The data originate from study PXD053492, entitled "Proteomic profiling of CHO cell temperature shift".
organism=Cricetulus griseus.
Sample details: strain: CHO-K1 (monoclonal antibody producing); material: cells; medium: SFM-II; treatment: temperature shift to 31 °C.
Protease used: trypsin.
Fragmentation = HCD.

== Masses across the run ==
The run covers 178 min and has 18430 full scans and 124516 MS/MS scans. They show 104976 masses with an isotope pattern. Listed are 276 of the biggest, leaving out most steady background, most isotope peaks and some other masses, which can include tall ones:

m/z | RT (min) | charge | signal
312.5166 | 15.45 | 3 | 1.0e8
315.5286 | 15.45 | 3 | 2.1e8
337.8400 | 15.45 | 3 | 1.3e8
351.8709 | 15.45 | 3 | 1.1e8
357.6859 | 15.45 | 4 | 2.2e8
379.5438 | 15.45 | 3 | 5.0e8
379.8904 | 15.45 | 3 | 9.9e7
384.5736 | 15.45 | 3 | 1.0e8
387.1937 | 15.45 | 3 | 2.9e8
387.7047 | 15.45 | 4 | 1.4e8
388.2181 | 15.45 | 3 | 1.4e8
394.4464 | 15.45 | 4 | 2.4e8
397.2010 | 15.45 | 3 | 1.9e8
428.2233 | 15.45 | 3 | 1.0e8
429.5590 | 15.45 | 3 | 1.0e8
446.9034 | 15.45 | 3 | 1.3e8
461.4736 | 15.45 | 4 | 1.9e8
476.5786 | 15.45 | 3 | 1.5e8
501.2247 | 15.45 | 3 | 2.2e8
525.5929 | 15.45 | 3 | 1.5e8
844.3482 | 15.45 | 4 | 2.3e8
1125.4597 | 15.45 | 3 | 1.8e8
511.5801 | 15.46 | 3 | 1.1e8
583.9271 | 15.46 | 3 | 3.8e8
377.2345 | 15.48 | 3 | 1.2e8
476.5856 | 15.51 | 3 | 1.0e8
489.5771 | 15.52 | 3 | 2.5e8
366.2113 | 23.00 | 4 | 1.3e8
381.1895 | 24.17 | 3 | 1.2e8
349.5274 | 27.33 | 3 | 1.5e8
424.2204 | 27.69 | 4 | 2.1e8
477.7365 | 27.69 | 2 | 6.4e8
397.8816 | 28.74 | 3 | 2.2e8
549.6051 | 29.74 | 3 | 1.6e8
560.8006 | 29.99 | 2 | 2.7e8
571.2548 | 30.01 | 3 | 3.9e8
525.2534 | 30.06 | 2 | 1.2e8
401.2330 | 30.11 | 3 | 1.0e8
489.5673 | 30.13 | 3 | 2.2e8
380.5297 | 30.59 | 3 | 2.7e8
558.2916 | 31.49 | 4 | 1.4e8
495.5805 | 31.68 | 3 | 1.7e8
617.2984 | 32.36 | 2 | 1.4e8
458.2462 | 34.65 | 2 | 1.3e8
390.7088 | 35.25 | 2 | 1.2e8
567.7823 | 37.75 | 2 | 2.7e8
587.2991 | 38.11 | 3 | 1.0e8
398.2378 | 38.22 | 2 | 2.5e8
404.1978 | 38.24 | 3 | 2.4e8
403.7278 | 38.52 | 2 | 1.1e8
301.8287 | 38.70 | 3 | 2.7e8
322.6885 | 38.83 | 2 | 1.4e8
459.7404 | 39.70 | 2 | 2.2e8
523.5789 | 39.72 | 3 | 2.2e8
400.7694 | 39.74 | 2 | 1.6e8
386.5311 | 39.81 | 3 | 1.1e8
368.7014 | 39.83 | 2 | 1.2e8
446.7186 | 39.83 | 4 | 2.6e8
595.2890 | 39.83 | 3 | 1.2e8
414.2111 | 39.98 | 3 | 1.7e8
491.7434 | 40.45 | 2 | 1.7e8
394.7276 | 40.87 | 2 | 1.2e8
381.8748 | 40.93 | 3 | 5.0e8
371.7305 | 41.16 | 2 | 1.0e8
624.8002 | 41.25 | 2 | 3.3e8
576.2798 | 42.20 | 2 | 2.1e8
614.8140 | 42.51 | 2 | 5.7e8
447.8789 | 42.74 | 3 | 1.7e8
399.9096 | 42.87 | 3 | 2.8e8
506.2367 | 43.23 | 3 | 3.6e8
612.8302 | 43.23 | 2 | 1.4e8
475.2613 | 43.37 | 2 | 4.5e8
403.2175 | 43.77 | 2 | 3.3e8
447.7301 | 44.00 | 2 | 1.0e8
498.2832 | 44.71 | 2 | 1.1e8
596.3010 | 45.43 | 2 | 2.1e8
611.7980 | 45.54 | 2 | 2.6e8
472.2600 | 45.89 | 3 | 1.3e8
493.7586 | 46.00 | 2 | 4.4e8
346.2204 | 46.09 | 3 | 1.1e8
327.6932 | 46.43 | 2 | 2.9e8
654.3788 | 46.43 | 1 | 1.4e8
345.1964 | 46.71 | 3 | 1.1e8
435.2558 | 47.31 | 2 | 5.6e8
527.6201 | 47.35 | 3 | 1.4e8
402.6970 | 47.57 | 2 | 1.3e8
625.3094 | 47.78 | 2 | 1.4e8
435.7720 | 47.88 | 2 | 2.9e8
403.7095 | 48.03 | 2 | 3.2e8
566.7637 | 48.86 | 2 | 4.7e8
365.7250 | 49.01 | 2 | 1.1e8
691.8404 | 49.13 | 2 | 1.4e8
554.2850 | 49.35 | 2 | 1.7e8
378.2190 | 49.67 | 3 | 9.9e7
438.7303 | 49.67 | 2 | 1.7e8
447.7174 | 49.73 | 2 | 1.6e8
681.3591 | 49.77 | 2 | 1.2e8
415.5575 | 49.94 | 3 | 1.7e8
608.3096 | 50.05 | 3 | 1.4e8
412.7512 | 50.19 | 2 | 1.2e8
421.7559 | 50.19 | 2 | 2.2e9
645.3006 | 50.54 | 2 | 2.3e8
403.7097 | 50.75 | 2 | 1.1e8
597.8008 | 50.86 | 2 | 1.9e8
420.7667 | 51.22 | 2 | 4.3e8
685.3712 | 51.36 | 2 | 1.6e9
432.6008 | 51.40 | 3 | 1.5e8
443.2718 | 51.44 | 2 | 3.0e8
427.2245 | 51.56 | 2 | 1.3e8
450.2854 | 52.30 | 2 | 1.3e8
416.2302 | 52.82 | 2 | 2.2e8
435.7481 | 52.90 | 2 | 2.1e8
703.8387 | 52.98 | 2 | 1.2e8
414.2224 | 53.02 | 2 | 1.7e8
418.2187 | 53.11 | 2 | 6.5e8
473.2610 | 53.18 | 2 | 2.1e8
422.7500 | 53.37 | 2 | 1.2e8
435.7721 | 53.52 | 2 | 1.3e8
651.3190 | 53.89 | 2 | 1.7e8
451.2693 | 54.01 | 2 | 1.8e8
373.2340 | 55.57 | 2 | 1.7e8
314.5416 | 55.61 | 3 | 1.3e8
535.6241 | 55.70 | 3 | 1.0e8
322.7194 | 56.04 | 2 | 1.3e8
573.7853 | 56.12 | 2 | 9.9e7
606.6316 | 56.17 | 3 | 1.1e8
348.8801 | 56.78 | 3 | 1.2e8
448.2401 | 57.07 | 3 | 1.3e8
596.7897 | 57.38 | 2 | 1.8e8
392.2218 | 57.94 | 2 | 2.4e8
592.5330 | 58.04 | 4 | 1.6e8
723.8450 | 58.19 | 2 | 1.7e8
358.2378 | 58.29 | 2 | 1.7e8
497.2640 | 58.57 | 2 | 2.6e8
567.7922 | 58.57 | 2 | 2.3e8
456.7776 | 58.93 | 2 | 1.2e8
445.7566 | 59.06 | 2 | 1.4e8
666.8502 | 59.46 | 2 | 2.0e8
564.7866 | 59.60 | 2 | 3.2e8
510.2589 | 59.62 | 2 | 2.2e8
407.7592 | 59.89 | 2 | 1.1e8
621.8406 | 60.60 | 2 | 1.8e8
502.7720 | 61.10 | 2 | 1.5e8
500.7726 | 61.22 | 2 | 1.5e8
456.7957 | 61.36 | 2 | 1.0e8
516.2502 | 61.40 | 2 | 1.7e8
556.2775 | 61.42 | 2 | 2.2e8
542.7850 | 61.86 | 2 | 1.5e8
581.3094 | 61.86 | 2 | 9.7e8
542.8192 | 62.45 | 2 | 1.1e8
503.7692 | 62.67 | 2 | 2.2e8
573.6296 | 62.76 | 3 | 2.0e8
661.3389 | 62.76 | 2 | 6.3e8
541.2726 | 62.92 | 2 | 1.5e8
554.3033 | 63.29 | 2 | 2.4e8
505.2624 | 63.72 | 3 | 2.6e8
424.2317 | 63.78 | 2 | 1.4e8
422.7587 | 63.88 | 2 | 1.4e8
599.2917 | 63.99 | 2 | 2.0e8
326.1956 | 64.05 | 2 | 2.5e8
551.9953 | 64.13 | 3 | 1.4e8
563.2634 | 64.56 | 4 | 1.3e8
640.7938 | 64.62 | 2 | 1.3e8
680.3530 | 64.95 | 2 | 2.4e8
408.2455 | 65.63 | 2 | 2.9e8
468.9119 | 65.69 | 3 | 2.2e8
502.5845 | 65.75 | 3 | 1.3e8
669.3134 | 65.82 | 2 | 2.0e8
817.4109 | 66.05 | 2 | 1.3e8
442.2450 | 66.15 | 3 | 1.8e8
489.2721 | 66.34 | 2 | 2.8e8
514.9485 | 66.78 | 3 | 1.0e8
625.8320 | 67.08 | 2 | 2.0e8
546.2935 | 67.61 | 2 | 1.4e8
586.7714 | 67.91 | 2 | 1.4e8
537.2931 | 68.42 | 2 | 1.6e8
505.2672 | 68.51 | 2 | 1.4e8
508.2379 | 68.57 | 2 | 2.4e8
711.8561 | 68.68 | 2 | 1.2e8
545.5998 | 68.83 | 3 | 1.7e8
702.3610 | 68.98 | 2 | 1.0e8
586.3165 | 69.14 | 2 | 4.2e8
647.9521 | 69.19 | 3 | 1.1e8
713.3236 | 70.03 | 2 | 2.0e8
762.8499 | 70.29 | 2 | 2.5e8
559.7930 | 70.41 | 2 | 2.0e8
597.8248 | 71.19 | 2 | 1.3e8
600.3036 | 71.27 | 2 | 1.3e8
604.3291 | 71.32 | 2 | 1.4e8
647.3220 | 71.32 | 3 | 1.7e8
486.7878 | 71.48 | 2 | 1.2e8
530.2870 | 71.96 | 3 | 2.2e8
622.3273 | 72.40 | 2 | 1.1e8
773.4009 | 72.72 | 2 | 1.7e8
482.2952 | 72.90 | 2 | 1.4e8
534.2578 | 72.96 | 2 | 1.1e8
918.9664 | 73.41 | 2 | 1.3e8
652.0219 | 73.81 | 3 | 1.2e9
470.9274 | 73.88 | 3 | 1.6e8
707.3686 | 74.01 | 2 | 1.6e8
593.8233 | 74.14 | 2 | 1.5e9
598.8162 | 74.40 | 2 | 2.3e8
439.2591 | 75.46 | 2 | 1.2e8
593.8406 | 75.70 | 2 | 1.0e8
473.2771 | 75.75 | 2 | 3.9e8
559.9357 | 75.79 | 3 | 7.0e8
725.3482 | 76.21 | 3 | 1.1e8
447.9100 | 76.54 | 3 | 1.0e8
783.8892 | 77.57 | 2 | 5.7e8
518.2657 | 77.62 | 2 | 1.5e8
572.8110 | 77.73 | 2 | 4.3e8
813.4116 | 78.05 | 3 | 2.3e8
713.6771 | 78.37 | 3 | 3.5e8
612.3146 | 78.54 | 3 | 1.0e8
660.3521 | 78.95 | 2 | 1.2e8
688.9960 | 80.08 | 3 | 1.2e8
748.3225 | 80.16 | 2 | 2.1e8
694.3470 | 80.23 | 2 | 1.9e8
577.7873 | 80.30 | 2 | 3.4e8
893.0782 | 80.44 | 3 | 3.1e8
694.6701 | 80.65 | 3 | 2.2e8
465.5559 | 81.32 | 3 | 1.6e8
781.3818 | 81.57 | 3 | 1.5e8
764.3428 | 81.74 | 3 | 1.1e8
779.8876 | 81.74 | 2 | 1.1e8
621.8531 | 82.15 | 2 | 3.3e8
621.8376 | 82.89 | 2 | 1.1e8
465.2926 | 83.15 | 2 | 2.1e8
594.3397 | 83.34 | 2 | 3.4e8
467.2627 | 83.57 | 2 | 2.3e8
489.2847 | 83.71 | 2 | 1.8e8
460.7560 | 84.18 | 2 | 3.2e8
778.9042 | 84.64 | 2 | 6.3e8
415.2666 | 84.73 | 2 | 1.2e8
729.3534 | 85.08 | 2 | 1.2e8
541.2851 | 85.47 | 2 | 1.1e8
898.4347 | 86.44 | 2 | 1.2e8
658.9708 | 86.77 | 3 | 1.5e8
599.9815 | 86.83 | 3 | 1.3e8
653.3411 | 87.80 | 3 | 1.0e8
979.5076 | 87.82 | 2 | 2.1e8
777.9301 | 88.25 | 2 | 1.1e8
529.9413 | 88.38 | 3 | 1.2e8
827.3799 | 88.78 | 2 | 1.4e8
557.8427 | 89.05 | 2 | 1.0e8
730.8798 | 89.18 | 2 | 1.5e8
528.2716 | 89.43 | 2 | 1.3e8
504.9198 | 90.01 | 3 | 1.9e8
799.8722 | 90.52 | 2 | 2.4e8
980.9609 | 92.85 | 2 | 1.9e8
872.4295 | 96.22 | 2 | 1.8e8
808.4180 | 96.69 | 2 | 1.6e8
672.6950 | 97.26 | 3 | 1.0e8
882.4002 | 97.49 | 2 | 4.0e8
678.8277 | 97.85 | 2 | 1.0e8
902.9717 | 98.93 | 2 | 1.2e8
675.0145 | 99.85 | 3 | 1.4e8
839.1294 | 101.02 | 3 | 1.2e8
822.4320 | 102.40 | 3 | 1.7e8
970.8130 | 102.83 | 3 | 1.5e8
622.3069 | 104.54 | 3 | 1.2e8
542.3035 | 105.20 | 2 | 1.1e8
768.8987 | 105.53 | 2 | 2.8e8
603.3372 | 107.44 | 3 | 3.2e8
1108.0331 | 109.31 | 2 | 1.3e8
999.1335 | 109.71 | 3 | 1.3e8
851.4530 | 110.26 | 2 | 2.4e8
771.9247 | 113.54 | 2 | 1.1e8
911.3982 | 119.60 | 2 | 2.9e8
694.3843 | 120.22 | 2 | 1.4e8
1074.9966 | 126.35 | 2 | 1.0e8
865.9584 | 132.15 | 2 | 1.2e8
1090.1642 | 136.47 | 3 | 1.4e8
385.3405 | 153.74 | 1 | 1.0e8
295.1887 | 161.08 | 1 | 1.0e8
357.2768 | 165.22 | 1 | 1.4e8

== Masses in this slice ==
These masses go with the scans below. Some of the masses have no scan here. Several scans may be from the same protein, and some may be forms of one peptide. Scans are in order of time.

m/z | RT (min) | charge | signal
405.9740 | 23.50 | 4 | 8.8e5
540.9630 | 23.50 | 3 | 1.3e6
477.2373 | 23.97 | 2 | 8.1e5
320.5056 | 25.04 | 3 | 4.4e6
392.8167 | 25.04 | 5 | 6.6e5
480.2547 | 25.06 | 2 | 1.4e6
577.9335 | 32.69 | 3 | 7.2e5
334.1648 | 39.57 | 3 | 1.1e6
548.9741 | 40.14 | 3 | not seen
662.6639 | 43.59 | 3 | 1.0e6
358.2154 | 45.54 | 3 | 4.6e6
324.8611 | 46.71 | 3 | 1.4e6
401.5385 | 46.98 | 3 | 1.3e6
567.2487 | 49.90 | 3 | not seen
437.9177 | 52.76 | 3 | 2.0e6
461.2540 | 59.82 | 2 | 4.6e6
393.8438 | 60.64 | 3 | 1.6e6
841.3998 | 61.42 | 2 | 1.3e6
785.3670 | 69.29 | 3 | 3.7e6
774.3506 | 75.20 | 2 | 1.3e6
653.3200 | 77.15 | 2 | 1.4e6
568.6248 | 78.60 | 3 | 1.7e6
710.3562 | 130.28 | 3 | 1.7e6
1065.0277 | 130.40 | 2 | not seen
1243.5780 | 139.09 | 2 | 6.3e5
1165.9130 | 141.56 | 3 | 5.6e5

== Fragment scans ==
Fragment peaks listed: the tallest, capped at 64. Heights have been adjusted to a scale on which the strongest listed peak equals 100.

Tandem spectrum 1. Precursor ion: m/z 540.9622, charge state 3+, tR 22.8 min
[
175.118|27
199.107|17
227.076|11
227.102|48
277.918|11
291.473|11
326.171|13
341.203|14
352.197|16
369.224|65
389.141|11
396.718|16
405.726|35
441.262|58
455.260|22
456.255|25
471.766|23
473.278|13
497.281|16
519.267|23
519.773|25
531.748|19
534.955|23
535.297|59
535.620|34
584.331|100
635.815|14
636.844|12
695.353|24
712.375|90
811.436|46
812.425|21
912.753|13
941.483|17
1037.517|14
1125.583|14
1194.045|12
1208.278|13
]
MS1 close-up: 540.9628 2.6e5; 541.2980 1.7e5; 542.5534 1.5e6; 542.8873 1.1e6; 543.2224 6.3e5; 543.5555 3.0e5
Putative peptide: RVEAKPEVQSQPPR
Confidence: 99%
Not ruled out: -
From: Ras GTPase-activating protein-binding protein 2 (H671_1g3433, A0A061IHV8)
Assignments: 175.12: y(1) | 369.22: y(3) | 497.28: y(4) | 712.38: y(6) | 811.44: y(7) | 1037.52: y(9) | 519.27: y(9)++ | 456.26: b(4) | 341.20: b(6)++ | 405.73: b(7)++ | 455.26: b(8)++ | 352.20: y(3)-NH3 | 695.35: y(6)-NH3 | 396.72: b(7)-H2O++ | 534.96: p-H2O+++ | 535.30: p-NH3+++ | 199.11: int PE-CO | 227.10: int PE | 326.17: int PEV | 519.77: y(9)++ isotope

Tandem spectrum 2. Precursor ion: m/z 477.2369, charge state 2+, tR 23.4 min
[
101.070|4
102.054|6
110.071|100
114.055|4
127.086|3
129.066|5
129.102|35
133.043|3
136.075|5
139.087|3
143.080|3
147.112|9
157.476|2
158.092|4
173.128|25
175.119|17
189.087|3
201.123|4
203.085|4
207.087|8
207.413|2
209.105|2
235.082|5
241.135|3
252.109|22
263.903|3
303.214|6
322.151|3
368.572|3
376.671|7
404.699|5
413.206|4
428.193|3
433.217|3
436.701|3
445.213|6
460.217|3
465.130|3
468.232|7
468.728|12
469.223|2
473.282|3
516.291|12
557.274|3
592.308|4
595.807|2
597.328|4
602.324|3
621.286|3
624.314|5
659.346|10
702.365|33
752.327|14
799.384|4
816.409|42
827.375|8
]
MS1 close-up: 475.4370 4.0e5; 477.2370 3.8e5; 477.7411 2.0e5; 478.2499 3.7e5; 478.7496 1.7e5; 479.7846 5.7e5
Putative peptide: HNWGQGVR
Confidence: 95%
Not ruled out: -
From: Derlin (LOC103161457, A0A8C2QG81)
Assignments: 175.12: y(1) | 516.29: y(5) | 702.37: y(6) | 816.41: y(7) | 252.11: b(2) | 158.09: y(1)-NH3 | 799.38: y(7)-NH3 | 235.08: b(2)-NH3 | 468.23: p-H2O++ | 468.73: p-NH3++ | 101.07: imm Q | 110.07: imm H

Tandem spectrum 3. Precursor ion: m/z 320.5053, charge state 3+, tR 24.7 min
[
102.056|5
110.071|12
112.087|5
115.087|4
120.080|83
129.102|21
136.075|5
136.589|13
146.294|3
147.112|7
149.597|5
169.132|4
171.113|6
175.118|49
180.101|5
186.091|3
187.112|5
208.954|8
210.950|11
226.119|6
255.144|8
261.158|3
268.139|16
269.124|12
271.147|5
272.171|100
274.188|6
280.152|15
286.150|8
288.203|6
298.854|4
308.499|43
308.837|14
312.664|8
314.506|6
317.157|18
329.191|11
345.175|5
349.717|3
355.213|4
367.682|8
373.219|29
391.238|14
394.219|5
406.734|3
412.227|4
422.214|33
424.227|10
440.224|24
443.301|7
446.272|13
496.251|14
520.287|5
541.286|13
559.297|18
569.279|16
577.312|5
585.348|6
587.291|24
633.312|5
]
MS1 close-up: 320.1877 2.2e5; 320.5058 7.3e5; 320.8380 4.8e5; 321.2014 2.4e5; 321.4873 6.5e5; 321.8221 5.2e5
Putative peptide: ERPGFTPR
Confidence: 99%
Not ruled out: -
From: Ras GTPase-activating protein-binding protein 2 (H671_1g3433, A0A061IHV8)
Assignments: 175.12: y(1) | 272.17: y(2) | 136.59: y(2)++ | 373.22: y(3) | 187.11: y(3)++ | 520.29: y(4) | 577.31: y(5) | 286.15: b(2) | 440.22: b(4) | 587.29: b(5) | 255.14: y(2)-NH3 | 559.30: y(5)-H2O | 280.15: y(5)-H2O++ | 268.14: b(2)-H2O | 269.12: b(2)-NH3 | 422.21: b(4)-H2O | 569.28: b(5)-H2O | 102.06: a(1) | 412.23: a(4) | 314.51: p-H2O+++ | 112.09: imm R-NH3 | 120.08: imm F

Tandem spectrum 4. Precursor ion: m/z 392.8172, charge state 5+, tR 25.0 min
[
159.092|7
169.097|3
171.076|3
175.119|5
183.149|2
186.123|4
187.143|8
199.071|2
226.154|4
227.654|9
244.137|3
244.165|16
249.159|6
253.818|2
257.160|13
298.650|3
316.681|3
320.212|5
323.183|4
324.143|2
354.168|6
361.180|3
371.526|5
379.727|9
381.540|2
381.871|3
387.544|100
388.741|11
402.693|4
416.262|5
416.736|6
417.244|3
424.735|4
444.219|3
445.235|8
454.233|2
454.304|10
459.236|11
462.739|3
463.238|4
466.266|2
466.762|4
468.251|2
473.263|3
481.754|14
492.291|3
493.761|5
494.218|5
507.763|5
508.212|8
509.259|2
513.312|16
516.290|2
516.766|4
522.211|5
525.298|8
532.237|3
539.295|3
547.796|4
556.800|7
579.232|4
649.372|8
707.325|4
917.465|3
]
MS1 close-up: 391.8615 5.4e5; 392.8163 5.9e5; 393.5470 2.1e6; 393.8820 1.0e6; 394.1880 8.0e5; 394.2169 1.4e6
Putative peptide: PIRPGQHPAASPTHPAAVR
Confidence: 85%
Not ruled out: none of these (15%)
From: Kinesin-like protein (H671_3g9463, A0A061IA72)
Assignments: 175.12: y(1) | 416.26: y(4) | 513.31: y(5) | 257.16: y(5)++ | 424.74: y(8)++ | 468.25: y(9)++ | 539.30: y(11)++ | 649.37: b(6) | 556.80: b(11)++ | 316.68: b(6)-NH3++ | 547.80: b(11)-H2O++ | 183.15: a(2)

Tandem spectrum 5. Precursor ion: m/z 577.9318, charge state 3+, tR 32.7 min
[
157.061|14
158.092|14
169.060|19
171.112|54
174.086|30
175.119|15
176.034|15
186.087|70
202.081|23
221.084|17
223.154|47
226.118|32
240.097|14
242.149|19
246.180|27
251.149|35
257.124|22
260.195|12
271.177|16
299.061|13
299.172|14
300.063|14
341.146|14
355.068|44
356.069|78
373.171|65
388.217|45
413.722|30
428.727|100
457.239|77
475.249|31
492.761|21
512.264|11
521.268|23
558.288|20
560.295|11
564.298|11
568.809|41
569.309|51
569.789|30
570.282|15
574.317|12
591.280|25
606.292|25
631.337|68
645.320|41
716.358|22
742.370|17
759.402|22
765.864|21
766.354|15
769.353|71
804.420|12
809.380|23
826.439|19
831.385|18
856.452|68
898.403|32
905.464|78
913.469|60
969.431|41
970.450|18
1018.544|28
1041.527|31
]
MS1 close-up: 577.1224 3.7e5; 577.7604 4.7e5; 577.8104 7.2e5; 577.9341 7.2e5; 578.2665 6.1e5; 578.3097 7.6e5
Putative peptide: NSSYVHGGVDASGKPQE
Confidence: 99%
Not ruled out: -
From: Ras GTPase-activating protein-binding protein 2 (H671_1g3433, A0A061IHV8)
Assignments: 373.17: y(3) | 558.29: y(5) | 645.32: y(6) | 716.36: y(7) | 831.39: y(8) | 591.28: y(12)++ | 765.86: y(15)++ | 809.38: y(16)++ | 202.08: b(2) | 970.45: y(10)-NH3 | 174.09: a(2)

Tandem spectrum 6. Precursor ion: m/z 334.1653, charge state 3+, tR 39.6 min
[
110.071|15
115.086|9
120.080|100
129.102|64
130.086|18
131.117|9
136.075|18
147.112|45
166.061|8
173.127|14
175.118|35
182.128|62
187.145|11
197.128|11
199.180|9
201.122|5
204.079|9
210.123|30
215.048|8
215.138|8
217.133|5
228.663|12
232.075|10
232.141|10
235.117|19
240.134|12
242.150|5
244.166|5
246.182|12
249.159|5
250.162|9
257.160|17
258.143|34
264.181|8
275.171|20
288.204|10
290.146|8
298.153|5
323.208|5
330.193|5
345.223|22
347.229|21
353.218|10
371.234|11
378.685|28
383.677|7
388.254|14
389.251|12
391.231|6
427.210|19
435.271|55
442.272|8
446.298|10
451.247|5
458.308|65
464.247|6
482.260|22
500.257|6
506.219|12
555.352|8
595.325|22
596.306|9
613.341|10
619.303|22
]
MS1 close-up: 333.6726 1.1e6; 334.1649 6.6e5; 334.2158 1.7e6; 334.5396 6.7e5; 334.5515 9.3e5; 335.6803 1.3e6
Putative peptide: FPHLSEDR
Confidence: 99%
Not ruled out: -
From: Large ribosomal subunit protein uL29m (Mrpl47, A0A061IPD4)
Assignments: 175.12: y(1) | 290.15: y(2) | 506.22: y(4) | 619.30: y(5) | 378.69: y(6)++ | 427.21: y(7)++ | 217.13: a(2) | 110.07: imm H | 120.08: imm F

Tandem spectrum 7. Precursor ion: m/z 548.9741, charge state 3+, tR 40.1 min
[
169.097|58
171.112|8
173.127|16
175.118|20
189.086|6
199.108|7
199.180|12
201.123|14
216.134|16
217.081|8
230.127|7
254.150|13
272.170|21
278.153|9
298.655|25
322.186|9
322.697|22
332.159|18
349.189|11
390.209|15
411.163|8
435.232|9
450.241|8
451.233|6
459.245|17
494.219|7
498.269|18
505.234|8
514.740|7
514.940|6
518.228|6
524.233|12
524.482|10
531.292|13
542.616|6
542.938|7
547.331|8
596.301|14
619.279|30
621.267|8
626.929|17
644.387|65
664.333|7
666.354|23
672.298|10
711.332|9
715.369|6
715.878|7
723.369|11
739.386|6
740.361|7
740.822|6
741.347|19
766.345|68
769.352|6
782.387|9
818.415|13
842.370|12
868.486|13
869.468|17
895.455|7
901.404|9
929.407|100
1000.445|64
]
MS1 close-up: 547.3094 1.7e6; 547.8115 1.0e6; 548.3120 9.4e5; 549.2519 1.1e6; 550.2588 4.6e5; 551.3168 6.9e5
Putative peptide: no reliable match

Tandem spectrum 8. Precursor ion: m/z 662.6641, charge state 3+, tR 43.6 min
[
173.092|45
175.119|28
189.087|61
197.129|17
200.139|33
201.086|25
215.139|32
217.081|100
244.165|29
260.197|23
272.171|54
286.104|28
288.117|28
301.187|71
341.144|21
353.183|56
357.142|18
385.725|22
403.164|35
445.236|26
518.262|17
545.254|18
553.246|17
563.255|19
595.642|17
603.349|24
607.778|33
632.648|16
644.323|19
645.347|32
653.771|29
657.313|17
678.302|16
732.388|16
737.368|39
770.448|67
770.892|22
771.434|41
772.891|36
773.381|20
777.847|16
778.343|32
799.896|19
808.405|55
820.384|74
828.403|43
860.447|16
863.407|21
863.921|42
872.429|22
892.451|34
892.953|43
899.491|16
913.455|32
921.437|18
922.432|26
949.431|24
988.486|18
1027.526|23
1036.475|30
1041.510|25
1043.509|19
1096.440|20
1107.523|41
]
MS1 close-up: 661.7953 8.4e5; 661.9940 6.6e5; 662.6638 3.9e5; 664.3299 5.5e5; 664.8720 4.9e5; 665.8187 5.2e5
Putative peptide: ELQAANENKQQELESVR
Confidence: 99%
Not ruled out: -
From: Switch-associated protein 70 (Swap70, G3I801)
Assignments: 175.12: y(1) | 603.35: y(5) | 732.39: y(6) | 860.45: y(7) | 737.37: y(12)++ | 772.89: y(13)++ | 808.41: y(14)++ | 872.43: y(15)++ | 799.90: y(14)-NH3++ | 863.92: y(15)-NH3++ | 353.18: b(3)-H2O | 215.14: a(2)

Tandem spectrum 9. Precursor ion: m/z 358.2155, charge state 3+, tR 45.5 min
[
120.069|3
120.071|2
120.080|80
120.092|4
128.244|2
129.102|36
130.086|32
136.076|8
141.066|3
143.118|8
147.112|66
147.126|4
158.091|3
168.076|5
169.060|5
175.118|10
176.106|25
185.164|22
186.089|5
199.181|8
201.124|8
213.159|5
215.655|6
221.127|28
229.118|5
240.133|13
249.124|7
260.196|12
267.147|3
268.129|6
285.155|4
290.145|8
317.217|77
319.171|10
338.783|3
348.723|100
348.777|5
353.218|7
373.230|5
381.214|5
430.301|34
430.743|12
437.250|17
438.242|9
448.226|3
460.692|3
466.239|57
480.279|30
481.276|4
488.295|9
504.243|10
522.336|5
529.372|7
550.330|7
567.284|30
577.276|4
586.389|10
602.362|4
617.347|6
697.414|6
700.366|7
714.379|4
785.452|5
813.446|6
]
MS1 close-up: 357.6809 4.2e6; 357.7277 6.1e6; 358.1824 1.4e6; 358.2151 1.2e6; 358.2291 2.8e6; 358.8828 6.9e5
Putative peptide: LVDRDTLLK
Confidence: 99%
Not ruled out: -
From: Cysteine--tRNA ligase, cytoplasmic (Cars1, A0A8C2MNF9)
Assignments: 147.11: y(1) | 260.20: y(2) | 373.23: y(6)++ | 430.74: y(7)++ | 480.28: y(8)++ | 213.16: b(2) | 700.37: b(6) | 813.45: b(7) | 129.10: y(1)-H2O | 130.09: y(1)-NH3 | 185.16: a(2) | 785.45: a(7)

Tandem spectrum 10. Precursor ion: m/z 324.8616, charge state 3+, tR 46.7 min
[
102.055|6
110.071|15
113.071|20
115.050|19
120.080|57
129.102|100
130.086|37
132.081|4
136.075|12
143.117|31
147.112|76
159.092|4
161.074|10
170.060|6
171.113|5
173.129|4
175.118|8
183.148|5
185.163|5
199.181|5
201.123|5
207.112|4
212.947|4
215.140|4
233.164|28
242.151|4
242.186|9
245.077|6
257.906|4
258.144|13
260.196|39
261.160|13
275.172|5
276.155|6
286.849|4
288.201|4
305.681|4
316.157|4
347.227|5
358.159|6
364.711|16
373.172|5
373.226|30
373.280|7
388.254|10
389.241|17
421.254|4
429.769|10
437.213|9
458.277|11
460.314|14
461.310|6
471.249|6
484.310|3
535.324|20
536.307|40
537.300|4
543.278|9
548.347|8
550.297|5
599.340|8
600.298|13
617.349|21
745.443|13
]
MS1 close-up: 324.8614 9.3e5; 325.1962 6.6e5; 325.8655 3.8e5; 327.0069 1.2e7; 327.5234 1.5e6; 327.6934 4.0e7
Putative peptide: GGLKDELLK
Confidence: 99%
Not ruled out: -
From: Switch-associated protein 70 (Swap70, G3I801)
Assignments: 147.11: y(1) | 260.20: y(2) | 373.28: y(3) | 617.35: y(5) | 745.44: y(6) | 373.23: y(6)++ | 429.77: y(7)++ | 286.85: y(7)+++ | 458.28: y(8)++ | 115.05: b(2) | 600.30: b(6) | 129.10: y(1)-H2O | 130.09: y(1)-NH3 | 242.19: y(2)-H2O | 484.31: y(4)-H2O | 599.34: y(5)-H2O | 364.71: y(6)-NH3++ | 421.25: y(7)-NH3++ | 358.16: int DEL | 373.17: int KDE | 102.06: imm E

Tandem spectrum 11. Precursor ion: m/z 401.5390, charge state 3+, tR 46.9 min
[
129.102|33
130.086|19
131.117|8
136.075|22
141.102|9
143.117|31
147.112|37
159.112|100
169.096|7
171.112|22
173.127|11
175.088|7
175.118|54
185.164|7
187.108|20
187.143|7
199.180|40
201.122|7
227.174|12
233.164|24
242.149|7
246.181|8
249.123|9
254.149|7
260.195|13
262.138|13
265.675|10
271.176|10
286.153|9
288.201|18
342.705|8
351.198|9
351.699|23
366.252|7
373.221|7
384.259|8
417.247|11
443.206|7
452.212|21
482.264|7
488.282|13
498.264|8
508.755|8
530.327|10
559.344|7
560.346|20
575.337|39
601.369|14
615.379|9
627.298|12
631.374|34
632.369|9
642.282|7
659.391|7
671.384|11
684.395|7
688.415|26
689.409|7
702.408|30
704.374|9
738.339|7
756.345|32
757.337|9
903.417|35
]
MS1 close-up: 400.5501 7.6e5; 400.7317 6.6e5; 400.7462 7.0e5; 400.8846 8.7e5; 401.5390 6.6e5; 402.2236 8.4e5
Putative peptide: SVIFEEHVDK
Confidence: 99%
Not ruled out: -
From: 3-hydroxyisobutyryl-CoA hydrolase (Hibch, A0A8C2M4P8)
Assignments: 147.11: y(1) | 262.14: y(2) | 498.26: y(4) | 756.35: y(6) | 903.42: y(7) | 452.21: y(7)++ | 508.76: y(8)++ | 187.11: b(2) | 129.10: y(1)-H2O | 130.09: y(1)-NH3 | 738.34: y(6)-H2O | 443.21: y(7)-H2O++ | 169.10: b(2)-H2O | 159.11: a(2)

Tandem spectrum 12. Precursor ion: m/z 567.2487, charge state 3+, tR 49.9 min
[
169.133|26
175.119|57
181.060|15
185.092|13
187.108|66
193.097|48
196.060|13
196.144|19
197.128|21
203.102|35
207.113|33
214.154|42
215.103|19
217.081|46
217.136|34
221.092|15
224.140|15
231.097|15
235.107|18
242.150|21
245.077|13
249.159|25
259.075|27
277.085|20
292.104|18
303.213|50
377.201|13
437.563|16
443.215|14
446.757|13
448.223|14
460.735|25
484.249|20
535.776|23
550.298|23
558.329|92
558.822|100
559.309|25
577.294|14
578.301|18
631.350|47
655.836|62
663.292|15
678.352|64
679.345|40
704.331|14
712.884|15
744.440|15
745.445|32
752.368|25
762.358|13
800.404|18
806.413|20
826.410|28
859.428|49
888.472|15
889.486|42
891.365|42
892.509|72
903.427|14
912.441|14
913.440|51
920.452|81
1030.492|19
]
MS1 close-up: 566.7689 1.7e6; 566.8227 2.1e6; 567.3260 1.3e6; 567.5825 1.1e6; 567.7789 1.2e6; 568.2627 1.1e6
Putative peptide: TEC[+57.0215]GSTGSPASSFHFK
Confidence: 70%
Not ruled out: none of these (30%)
From: Eukaryotic elongation factor 2 kinase (I79_023295, G3IHK4), if the peptide is right
Assignments: 578.30: y(4) | 752.37: y(6) | 920.45: y(8) | 460.74: y(8)++ | 231.10: b(2) | 903.43: y(8)-NH3 | 203.10: a(2)

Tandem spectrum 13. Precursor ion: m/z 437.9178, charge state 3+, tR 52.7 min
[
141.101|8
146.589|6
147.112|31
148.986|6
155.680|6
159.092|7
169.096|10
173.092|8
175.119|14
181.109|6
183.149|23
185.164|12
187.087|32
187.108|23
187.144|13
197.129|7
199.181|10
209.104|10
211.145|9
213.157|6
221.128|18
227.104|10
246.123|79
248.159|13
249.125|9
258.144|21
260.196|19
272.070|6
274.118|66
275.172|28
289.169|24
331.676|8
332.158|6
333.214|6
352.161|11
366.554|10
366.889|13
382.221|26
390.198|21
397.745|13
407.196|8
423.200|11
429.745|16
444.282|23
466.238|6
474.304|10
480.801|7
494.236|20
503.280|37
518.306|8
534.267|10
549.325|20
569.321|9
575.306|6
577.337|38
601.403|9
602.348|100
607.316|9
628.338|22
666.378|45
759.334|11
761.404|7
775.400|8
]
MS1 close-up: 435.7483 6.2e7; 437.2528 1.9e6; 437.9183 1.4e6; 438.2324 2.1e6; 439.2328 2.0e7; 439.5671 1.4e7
Putative peptide: DVHAALKPFSVK
Confidence: 99%
Not ruled out: -
From: Cysteine--tRNA ligase, cytoplasmic (Cars1, A0A8C2MNF9)
Assignments: 147.11: y(1) | 333.21: y(3) | 577.34: y(5) | 289.17: y(5)++ | 480.80: y(9)++ | 549.33: y(10)++ | 366.55: y(10)+++ | 352.16: b(3) | 423.20: b(4) | 494.24: b(5) | 607.32: b(6) | 187.11: a(2) | 466.24: a(5) | 366.89: y(10)+++ isotope

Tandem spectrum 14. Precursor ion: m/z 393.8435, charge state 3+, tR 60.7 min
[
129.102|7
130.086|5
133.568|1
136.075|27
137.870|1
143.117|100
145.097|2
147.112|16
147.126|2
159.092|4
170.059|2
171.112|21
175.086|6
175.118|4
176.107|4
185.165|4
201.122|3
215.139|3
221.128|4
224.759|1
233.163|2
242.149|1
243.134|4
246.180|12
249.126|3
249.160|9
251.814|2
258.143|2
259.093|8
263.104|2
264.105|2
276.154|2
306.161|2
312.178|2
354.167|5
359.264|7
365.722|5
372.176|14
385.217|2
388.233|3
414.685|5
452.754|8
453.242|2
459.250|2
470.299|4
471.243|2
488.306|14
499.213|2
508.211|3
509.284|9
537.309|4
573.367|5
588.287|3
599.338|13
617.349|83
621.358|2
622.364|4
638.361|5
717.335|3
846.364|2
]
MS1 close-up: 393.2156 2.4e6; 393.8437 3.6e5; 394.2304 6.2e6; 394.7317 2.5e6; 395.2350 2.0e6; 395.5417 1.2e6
Putative peptide: FWEEEFHR
Confidence: 90%
Not ruled out: -
From: Cysteine--tRNA ligase, cytoplasmic (Cars1, A0A8C2MNF9)
Assignments: 175.12: y(1) | 312.18: y(2) | 459.25: y(3) | 588.29: y(4) | 717.34: y(5) | 846.36: y(6) | 414.69: y(6)-H2O++ | 508.21: y(7)-NH3++ | 306.16: a(2) | 159.09: imm W

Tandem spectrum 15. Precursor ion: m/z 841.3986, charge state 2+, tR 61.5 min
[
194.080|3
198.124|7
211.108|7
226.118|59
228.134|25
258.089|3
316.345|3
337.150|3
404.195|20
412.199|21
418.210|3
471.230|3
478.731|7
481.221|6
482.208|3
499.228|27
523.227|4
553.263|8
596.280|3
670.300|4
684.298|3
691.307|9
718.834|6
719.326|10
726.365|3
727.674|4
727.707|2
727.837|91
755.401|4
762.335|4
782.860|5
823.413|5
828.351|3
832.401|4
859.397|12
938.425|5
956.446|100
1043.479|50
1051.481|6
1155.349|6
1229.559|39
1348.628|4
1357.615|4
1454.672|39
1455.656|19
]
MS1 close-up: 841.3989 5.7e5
Putative peptide: VQPQWSPPAGTEPC[+57.0215]K
Confidence: 99%
Not ruled out: -
From: Cysteine--tRNA ligase, cytoplasmic (Cars1, A0A8C2MNF9)
Assignments: 404.20: y(3) | 691.31: y(6) | 762.34: y(7) | 859.40: y(8) | 956.45: y(9) | 478.73: y(9)++ | 1043.48: y(10) | 1229.56: y(11) | 1357.62: y(12) | 1454.67: y(13) | 727.84: y(13)++ | 228.13: b(2) | 823.41: b(7) | 670.30: y(12)-H2O++ | 718.83: y(13)-H2O++ | 719.33: y(13)-NH3++ | 782.86: y(14)-H2O++ | 211.11: b(2)-NH3 | 832.40: p-H2O++ | 198.12: int QP-CO | 226.12: int QP | 258.09: int PC[+57.0215] | 412.20: int PQW | 499.23: int PQWS | 553.26: int PPAGTE | 596.28: int PQWSP

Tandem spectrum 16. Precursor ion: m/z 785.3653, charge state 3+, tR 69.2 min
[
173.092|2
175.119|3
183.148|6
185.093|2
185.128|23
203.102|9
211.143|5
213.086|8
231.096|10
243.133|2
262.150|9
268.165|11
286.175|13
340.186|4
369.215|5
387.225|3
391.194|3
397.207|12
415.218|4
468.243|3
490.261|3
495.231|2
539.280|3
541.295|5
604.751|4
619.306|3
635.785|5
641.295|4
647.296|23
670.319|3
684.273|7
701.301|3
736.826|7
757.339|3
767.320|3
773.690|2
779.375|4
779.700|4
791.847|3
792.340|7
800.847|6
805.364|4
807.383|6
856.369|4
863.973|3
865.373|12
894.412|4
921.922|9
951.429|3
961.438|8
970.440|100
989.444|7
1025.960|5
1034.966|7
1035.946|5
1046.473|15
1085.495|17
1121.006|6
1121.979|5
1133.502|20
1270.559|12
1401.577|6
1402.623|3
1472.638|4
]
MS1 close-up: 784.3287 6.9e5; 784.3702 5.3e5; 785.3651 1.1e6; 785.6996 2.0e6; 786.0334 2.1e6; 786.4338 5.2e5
Putative peptide: LATEPLEQAMHSGPSGEEVESR
Confidence: 99%
Not ruled out: -
From: Cysteine--tRNA ligase, cytoplasmic (Cars1, A0A8C2MNF9)
Assignments: 175.12: y(1) | 262.15: y(2) | 391.19: y(3) | 490.26: y(4) | 619.31: y(5) | 805.36: y(7) | 989.44: y(9) | 495.23: y(9)++ | 1046.47: y(10) | 1133.50: y(11) | 1270.56: y(12) | 635.79: y(12)++ | 701.30: y(13)++ | 1472.64: y(14) | 736.83: y(14)++ | 800.85: y(15)++ | 865.37: y(16)++ | 921.92: y(17)++ | 970.44: y(18)++ | 1034.97: y(19)++ | 1085.50: y(20)++ | 1121.01: y(21)++ | 185.13: b(2) | 286.18: b(3) | 415.22: b(4) | 791.85: y(15)-H2O++ | 792.34: y(15)-NH3++ | 856.37: y(16)-H2O++ | 961.44: y(18)-H2O++ | 1025.96: y(19)-H2O++ | 268.17: b(3)-H2O | 397.21: b(4)-H2O | 387.23: a(4) | 779.38: p-H2O+++ | 779.70: p-NH3+++ | 173.09: int AT | 183.15: int PL-CO | 185.09: int PS | 203.10: int TE-CO | 211.14: int PL | 213.09: int TE-H2O | 231.10: int TE | 243.13: int LE | 340.19: int EPL | 468.24: int PLEQ | 539.28: int PLEQA | 670.32: int PLEQAM

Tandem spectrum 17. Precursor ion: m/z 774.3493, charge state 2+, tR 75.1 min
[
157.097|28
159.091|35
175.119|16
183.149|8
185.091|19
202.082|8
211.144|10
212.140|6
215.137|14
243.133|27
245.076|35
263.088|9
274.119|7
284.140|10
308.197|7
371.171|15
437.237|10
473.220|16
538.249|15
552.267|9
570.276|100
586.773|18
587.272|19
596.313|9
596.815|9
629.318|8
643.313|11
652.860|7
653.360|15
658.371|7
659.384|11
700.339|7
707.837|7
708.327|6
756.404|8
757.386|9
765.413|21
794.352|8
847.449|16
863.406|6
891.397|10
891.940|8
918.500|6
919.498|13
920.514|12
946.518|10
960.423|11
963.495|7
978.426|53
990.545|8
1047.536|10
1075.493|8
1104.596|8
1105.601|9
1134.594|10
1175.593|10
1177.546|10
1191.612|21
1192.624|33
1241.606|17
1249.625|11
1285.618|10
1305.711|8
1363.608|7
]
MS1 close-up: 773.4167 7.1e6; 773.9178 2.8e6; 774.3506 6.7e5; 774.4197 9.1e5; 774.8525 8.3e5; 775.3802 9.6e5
Putative peptide: SPWSNKYDPPLED
Confidence: 99%
Not ruled out: -
From: F-actin-capping protein subunit beta (I79_014432, G3HU28)
Assignments: 263.09: y(2) | 473.22: y(4) | 570.28: y(5) | 1177.55: y(10) | 1363.61: y(11) | 185.09: b(2) | 371.17: b(3) | 700.34: b(6) | 863.41: b(7) | 978.43: b(8) | 1075.49: b(9) | 538.25: b(9)++ | 586.77: b(10)++ | 1285.62: b(11) | 643.31: b(11)++ | 707.84: b(12)++ | 245.08: y(2)-H2O | 552.27: y(5)-H2O | 960.42: b(8)-H2O | 157.10: a(2) | 183.15: int PL-CO | 202.08: int SN | 211.14: int PL | 215.14: int LE-CO | 243.13: int LE | 274.12: int WS | 284.14: int PW | 308.20: int PPL | 437.24: int PPLE | 159.09: imm W | 587.27: b(10)++ isotope

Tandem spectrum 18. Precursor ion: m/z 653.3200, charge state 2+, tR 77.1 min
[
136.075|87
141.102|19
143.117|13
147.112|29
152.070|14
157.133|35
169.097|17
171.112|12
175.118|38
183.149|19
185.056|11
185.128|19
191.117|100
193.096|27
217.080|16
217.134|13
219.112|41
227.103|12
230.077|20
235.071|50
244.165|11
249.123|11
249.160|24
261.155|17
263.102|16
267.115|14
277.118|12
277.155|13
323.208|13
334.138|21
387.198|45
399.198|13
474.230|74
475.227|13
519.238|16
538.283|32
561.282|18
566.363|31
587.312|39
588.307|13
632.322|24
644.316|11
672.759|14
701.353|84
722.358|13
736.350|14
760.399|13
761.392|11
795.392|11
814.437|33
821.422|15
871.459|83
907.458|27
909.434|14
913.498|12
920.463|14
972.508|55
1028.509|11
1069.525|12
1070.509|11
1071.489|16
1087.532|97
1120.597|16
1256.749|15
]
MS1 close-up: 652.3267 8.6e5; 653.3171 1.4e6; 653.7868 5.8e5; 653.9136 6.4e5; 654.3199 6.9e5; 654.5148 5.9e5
Putative peptide: AFDTGLNLSPDR
Confidence: 99%
Not ruled out: -
From: Eukaryotic elongation factor 2 kinase (I79_023295, G3IHK4)
Assignments: 175.12: y(1) | 387.20: y(3) | 474.23: y(4) | 587.31: y(5) | 701.35: y(6) | 814.44: y(7) | 871.46: y(8) | 972.51: y(9) | 1087.53: y(10) | 219.11: b(2) | 334.14: b(3) | 1069.53: y(10)-H2O | 1070.51: y(10)-NH3 | 191.12: a(2) | 644.32: p-H2O++ | 143.12: int GL-CO | 171.11: int GL | 217.08: int DT | 263.10: int FD

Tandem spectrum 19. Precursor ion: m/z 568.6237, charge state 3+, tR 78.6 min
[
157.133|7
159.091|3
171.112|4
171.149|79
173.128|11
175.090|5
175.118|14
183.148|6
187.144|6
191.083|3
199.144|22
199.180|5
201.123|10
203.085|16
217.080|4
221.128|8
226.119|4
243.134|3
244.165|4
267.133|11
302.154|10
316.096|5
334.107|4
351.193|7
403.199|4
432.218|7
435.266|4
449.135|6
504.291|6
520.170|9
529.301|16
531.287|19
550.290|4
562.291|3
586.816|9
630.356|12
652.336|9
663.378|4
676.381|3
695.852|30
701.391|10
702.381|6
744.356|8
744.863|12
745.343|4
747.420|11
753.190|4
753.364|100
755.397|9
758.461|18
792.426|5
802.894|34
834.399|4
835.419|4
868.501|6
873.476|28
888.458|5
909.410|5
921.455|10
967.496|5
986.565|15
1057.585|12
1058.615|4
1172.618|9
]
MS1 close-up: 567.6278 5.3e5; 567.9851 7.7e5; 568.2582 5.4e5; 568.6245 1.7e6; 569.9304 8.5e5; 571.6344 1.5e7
Putative peptide: VVDSMDALDKVVQER
Confidence: 99%
Not ruled out: -
From: Large ribosomal subunit protein uL29m (Mrpl47, A0A061IPD4)
Assignments: 175.12: y(1) | 432.22: y(3) | 531.29: y(4) | 630.36: y(5) | 873.48: y(7) | 986.57: y(8) | 529.30: y(9)++ | 1172.62: y(10) | 586.82: y(10)++ | 652.34: y(11)++ | 695.85: y(12)++ | 753.36: y(13)++ | 802.89: y(14)++ | 199.14: b(2) | 744.36: y(13)-H2O++ | 171.15: a(2) | 316.10: int DSM-H2O | 334.11: int DSM | 449.14: int DSMD | 744.86: y(13)-H2O++ isotope

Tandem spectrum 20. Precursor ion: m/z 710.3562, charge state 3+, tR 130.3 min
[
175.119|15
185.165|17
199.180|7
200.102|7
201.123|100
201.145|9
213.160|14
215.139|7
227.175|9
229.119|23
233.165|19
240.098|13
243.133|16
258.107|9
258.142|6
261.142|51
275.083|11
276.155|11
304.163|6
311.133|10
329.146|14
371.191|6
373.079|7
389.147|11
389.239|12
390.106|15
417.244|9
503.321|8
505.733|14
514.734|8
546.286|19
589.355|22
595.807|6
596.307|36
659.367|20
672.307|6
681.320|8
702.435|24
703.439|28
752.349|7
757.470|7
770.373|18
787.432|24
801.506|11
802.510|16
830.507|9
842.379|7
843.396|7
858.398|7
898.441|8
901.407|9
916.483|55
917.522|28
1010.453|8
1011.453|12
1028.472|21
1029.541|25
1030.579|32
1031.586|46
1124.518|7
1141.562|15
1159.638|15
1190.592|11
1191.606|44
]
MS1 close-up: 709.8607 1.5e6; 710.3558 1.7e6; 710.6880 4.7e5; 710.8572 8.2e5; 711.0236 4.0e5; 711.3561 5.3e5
Putative peptide: EQALQEAMAQLEQLELER
Confidence: 99%
Not ruled out: -
From: Switch-associated protein 70 (Swap70, G3I801)
Assignments: 175.12: y(1) | 304.16: y(2) | 417.24: y(3) | 546.29: y(4) | 659.37: y(5) | 787.43: y(6) | 916.48: y(7) | 1029.54: y(8) | 258.11: b(2) | 329.15: b(3) | 770.37: b(7) | 901.41: b(8) | 240.10: b(2)-H2O | 311.13: b(3)-H2O | 681.32: b(6)-H2O | 752.35: b(7)-H2O | 371.19: int LQE
Likely co-fragmented peptide: DIC[+57.0215]NDVLSLLEK/2 at m/z 709.86, with 229.12: b(2) | 276.16: y(2) | 389.15: b(3) | 389.24: y(3) | 589.36: y(5) | 702.44: y(6) | 801.51: y(7) | 1030.58: y(9)

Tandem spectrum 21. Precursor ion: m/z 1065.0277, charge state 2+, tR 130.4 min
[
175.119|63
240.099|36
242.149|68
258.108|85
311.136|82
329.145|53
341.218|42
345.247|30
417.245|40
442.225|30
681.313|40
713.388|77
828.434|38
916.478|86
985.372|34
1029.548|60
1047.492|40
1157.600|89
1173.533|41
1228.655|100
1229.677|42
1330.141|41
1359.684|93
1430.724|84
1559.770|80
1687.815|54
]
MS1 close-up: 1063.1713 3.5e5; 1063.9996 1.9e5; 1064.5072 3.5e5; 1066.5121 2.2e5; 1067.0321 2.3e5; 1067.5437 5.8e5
The same neutral mass as scan 20, in a different charge state and at about the same time. Shared peaks include scan 20's b(2), b(3), y(1), y(3), y(7) and y(8).
Putative peptide: EQALQEAMAQLEQLELER
Confidence: 99%
Not ruled out: -
From: Switch-associated protein 70 (Swap70, G3I801)
Assignments: 175.12: y(1) | 417.25: y(3) | 916.48: y(7) | 1029.55: y(8) | 1157.60: y(9) | 1228.66: y(10) | 1359.68: y(11) | 1430.72: y(12) | 1559.77: y(13) | 1687.82: y(14) | 258.11: b(2) | 329.15: b(3) | 442.23: b(4) | 240.10: b(2)-H2O | 311.14: b(3)-H2O | 681.31: b(6)-H2O | 242.15: int LQ

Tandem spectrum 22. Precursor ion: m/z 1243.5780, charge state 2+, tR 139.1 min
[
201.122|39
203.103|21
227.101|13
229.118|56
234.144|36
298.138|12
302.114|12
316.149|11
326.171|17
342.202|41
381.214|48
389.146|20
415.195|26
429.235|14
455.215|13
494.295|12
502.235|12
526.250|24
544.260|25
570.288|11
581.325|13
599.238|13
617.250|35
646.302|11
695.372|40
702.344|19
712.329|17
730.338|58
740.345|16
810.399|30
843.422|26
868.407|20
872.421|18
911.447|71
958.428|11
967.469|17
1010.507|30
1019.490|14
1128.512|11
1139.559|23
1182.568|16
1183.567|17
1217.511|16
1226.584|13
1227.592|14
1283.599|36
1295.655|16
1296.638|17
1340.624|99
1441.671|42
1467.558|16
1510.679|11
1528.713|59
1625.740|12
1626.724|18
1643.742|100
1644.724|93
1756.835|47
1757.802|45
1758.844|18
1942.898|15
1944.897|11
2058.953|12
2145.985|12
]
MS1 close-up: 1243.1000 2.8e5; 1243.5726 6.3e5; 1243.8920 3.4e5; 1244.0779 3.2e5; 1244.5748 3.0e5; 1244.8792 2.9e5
Putative peptide: DLLSDWLDSTGGSEVTDNSIFSK
Confidence: 99%
Not ruled out: -
From: Cysteine--tRNA ligase, cytoplasmic (Cars1, A0A8C2MNF9)
Assignments: 234.14: y(2) | 381.21: y(3) | 494.30: y(4) | 581.33: y(5) | 695.37: y(6) | 810.40: y(7) | 911.45: y(8) | 1010.51: y(9) | 1139.56: y(10) | 1226.58: y(11) | 1283.60: y(12) | 1340.62: y(13) | 1441.67: y(14) | 1528.71: y(15) | 1643.74: y(16) | 1756.84: y(17) | 1942.90: y(18) | 229.12: b(2) | 342.20: b(3) | 429.24: b(4) | 544.26: b(5) | 730.34: b(6) | 843.42: b(7) | 1510.68: y(15)-H2O | 1625.74: y(16)-H2O | 1626.72: y(16)-NH3 | 526.25: b(5)-H2O | 712.33: b(6)-H2O | 1128.51: b(10)-H2O | 201.12: a(2) | 702.34: a(6) | 298.14: int LSD-H2O | 302.11: int DW | 316.15: int LSD | 389.15: int SDW | 415.20: int DWL | 1227.59: y(11) isotope

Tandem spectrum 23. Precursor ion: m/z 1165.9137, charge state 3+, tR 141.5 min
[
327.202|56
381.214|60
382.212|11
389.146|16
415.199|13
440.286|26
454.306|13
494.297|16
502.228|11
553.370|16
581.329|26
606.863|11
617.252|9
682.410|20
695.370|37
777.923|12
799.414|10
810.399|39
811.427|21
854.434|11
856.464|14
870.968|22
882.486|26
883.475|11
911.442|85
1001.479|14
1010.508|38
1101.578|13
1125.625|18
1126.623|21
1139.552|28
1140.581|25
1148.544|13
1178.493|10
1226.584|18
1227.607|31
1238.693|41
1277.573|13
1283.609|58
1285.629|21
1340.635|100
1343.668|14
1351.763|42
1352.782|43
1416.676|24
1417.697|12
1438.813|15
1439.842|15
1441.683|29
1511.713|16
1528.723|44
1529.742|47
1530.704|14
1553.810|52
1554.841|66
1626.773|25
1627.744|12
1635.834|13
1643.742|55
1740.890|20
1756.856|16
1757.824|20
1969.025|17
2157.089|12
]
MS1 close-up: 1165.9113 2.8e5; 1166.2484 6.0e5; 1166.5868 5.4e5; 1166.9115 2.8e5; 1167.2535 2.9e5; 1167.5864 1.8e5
Against scan 22, the neutral mass is about 1009.58 Da heavier. The peaks in common include that scan's y(9), y(10), y(11), y(12), y(13), y(14), y(15) and y(16). Shifted by that mass: scan 22's b(2) to 1238.69 (b(11) here), b(3) to 1351.76 (b(12) here), b(4) to 1438.81 (b(13) here).
Putative peptide: VQVLLEEAKDLLSDWLDSTGGSEVTDNSIFSK
Confidence: 99%
Not ruled out: -
From: Cysteine--tRNA ligase, cytoplasmic (Cars1, A0A8C2MNF9)
Assignments: 381.21: y(3) | 494.30: y(4) | 581.33: y(5) | 695.37: y(6) | 810.40: y(7) | 911.44: y(8) | 1010.51: y(9) | 1139.55: y(10) | 1226.58: y(11) | 1283.61: y(12) | 1340.64: y(13) | 1441.68: y(14) | 1528.72: y(15) | 1643.74: y(16) | 327.20: b(3) | 440.29: b(4) | 553.37: b(5) | 682.41: b(6) | 882.49: b(8) | 1125.63: b(10) | 1238.69: b(11) | 1351.76: b(12) | 1438.81: b(13) | 1343.67: b(25)++ | 1511.71: y(15)-NH3 | 389.15: int SDW | 415.20: int DWL | 502.23: int LSDW | 1126.62: b(10) isotope

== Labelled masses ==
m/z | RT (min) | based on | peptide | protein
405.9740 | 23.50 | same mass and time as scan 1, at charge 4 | RVEAKPEVQSQPPR | Ras GTPase-activating protein-binding protein 2 (A0A061IHV8)
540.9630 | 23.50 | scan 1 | RVEAKPEVQSQPPR | Ras GTPase-activating protein-binding protein 2 (A0A061IHV8)
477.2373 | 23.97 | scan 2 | HNWGQGVR | Derlin (A0A8C2QG81)
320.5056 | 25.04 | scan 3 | ERPGFTPR | Ras GTPase-activating protein-binding protein 2 (A0A061IHV8)
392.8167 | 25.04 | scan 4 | PIRPGQHPAASPTHPAAVR | Kinesin-like protein (A0A061IA72)
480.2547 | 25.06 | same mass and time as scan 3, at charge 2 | ERPGFTPR | Ras GTPase-activating protein-binding protein 2 (A0A061IHV8)
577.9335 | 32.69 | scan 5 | NSSYVHGGVDASGKPQE | Ras GTPase-activating protein-binding protein 2 (A0A061IHV8)
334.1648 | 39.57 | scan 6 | FPHLSEDR | Mrpl47
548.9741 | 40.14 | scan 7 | no label | -
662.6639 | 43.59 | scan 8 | ELQAANENKQQELESVR | Swap70
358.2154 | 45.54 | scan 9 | LVDRDTLLK | Cars1
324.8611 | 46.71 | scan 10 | GGLKDELLK | Swap70
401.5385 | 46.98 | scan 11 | SVIFEEHVDK | Hibch
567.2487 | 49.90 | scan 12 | TEC[+57.0215]GSTGSPASSFHFK (uncertain) | Eukaryotic elongation factor 2 kinase (G3IHK4), if the peptide is right
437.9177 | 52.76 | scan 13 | DVHAALKPFSVK | Cars1
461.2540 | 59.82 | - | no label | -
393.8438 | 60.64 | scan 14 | FWEEEFHR | Cars1
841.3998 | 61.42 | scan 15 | VQPQWSPPAGTEPC[+57.0215]K | Cars1
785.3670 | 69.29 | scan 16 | LATEPLEQAMHSGPSGEEVESR | Cars1
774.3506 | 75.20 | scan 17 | SPWSNKYDPPLED | F-actin-capping protein subunit beta (G3HU28)
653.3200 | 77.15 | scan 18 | AFDTGLNLSPDR | Eukaryotic elongation factor 2 kinase (G3IHK4)
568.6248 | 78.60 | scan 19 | VVDSMDALDKVVQER | Mrpl47
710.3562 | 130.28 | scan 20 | EQALQEAMAQLEQLELER | Swap70
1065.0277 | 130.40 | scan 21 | EQALQEAMAQLEQLELER | Swap70
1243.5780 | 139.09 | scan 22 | DLLSDWLDSTGGSEVTDNSIFSK | Cars1
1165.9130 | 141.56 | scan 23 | VQVLLEEAKDLLSDWLDSTGGSEVTDNSIFSK | Cars1

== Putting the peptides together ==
- Scans 1, 3 and 5: 3 peptides of Ras GTPase-activating protein-binding protein 2 (H671_1g3433, A0A061IHV8). These scans cover residues 192-208, 432-445 and 453-460 of its 637 residues.
- Scans 6 and 19: 2 peptides of Large ribosomal subunit protein uL29m (Mrpl47, A0A061IPD4). These scans cover residues 135-149 and 238-245 of its 250 residues.
- Scans 8, 10, 20 and 21: 3 peptides of Switch-associated protein 70 (Swap70, G3I801). These scans cover residues 2-10, 343-359 and 493-510 of its 585 residues.
- Scans 9, 13, 14, 15, 16, 22 and 23: 7 peptides of Cysteine--tRNA ligase, cytoplasmic (Cars1, A0A8C2MNF9). These scans cover residues 97-111, 211-222, 244-297, 301-308 and 724-732 of its 831 residues.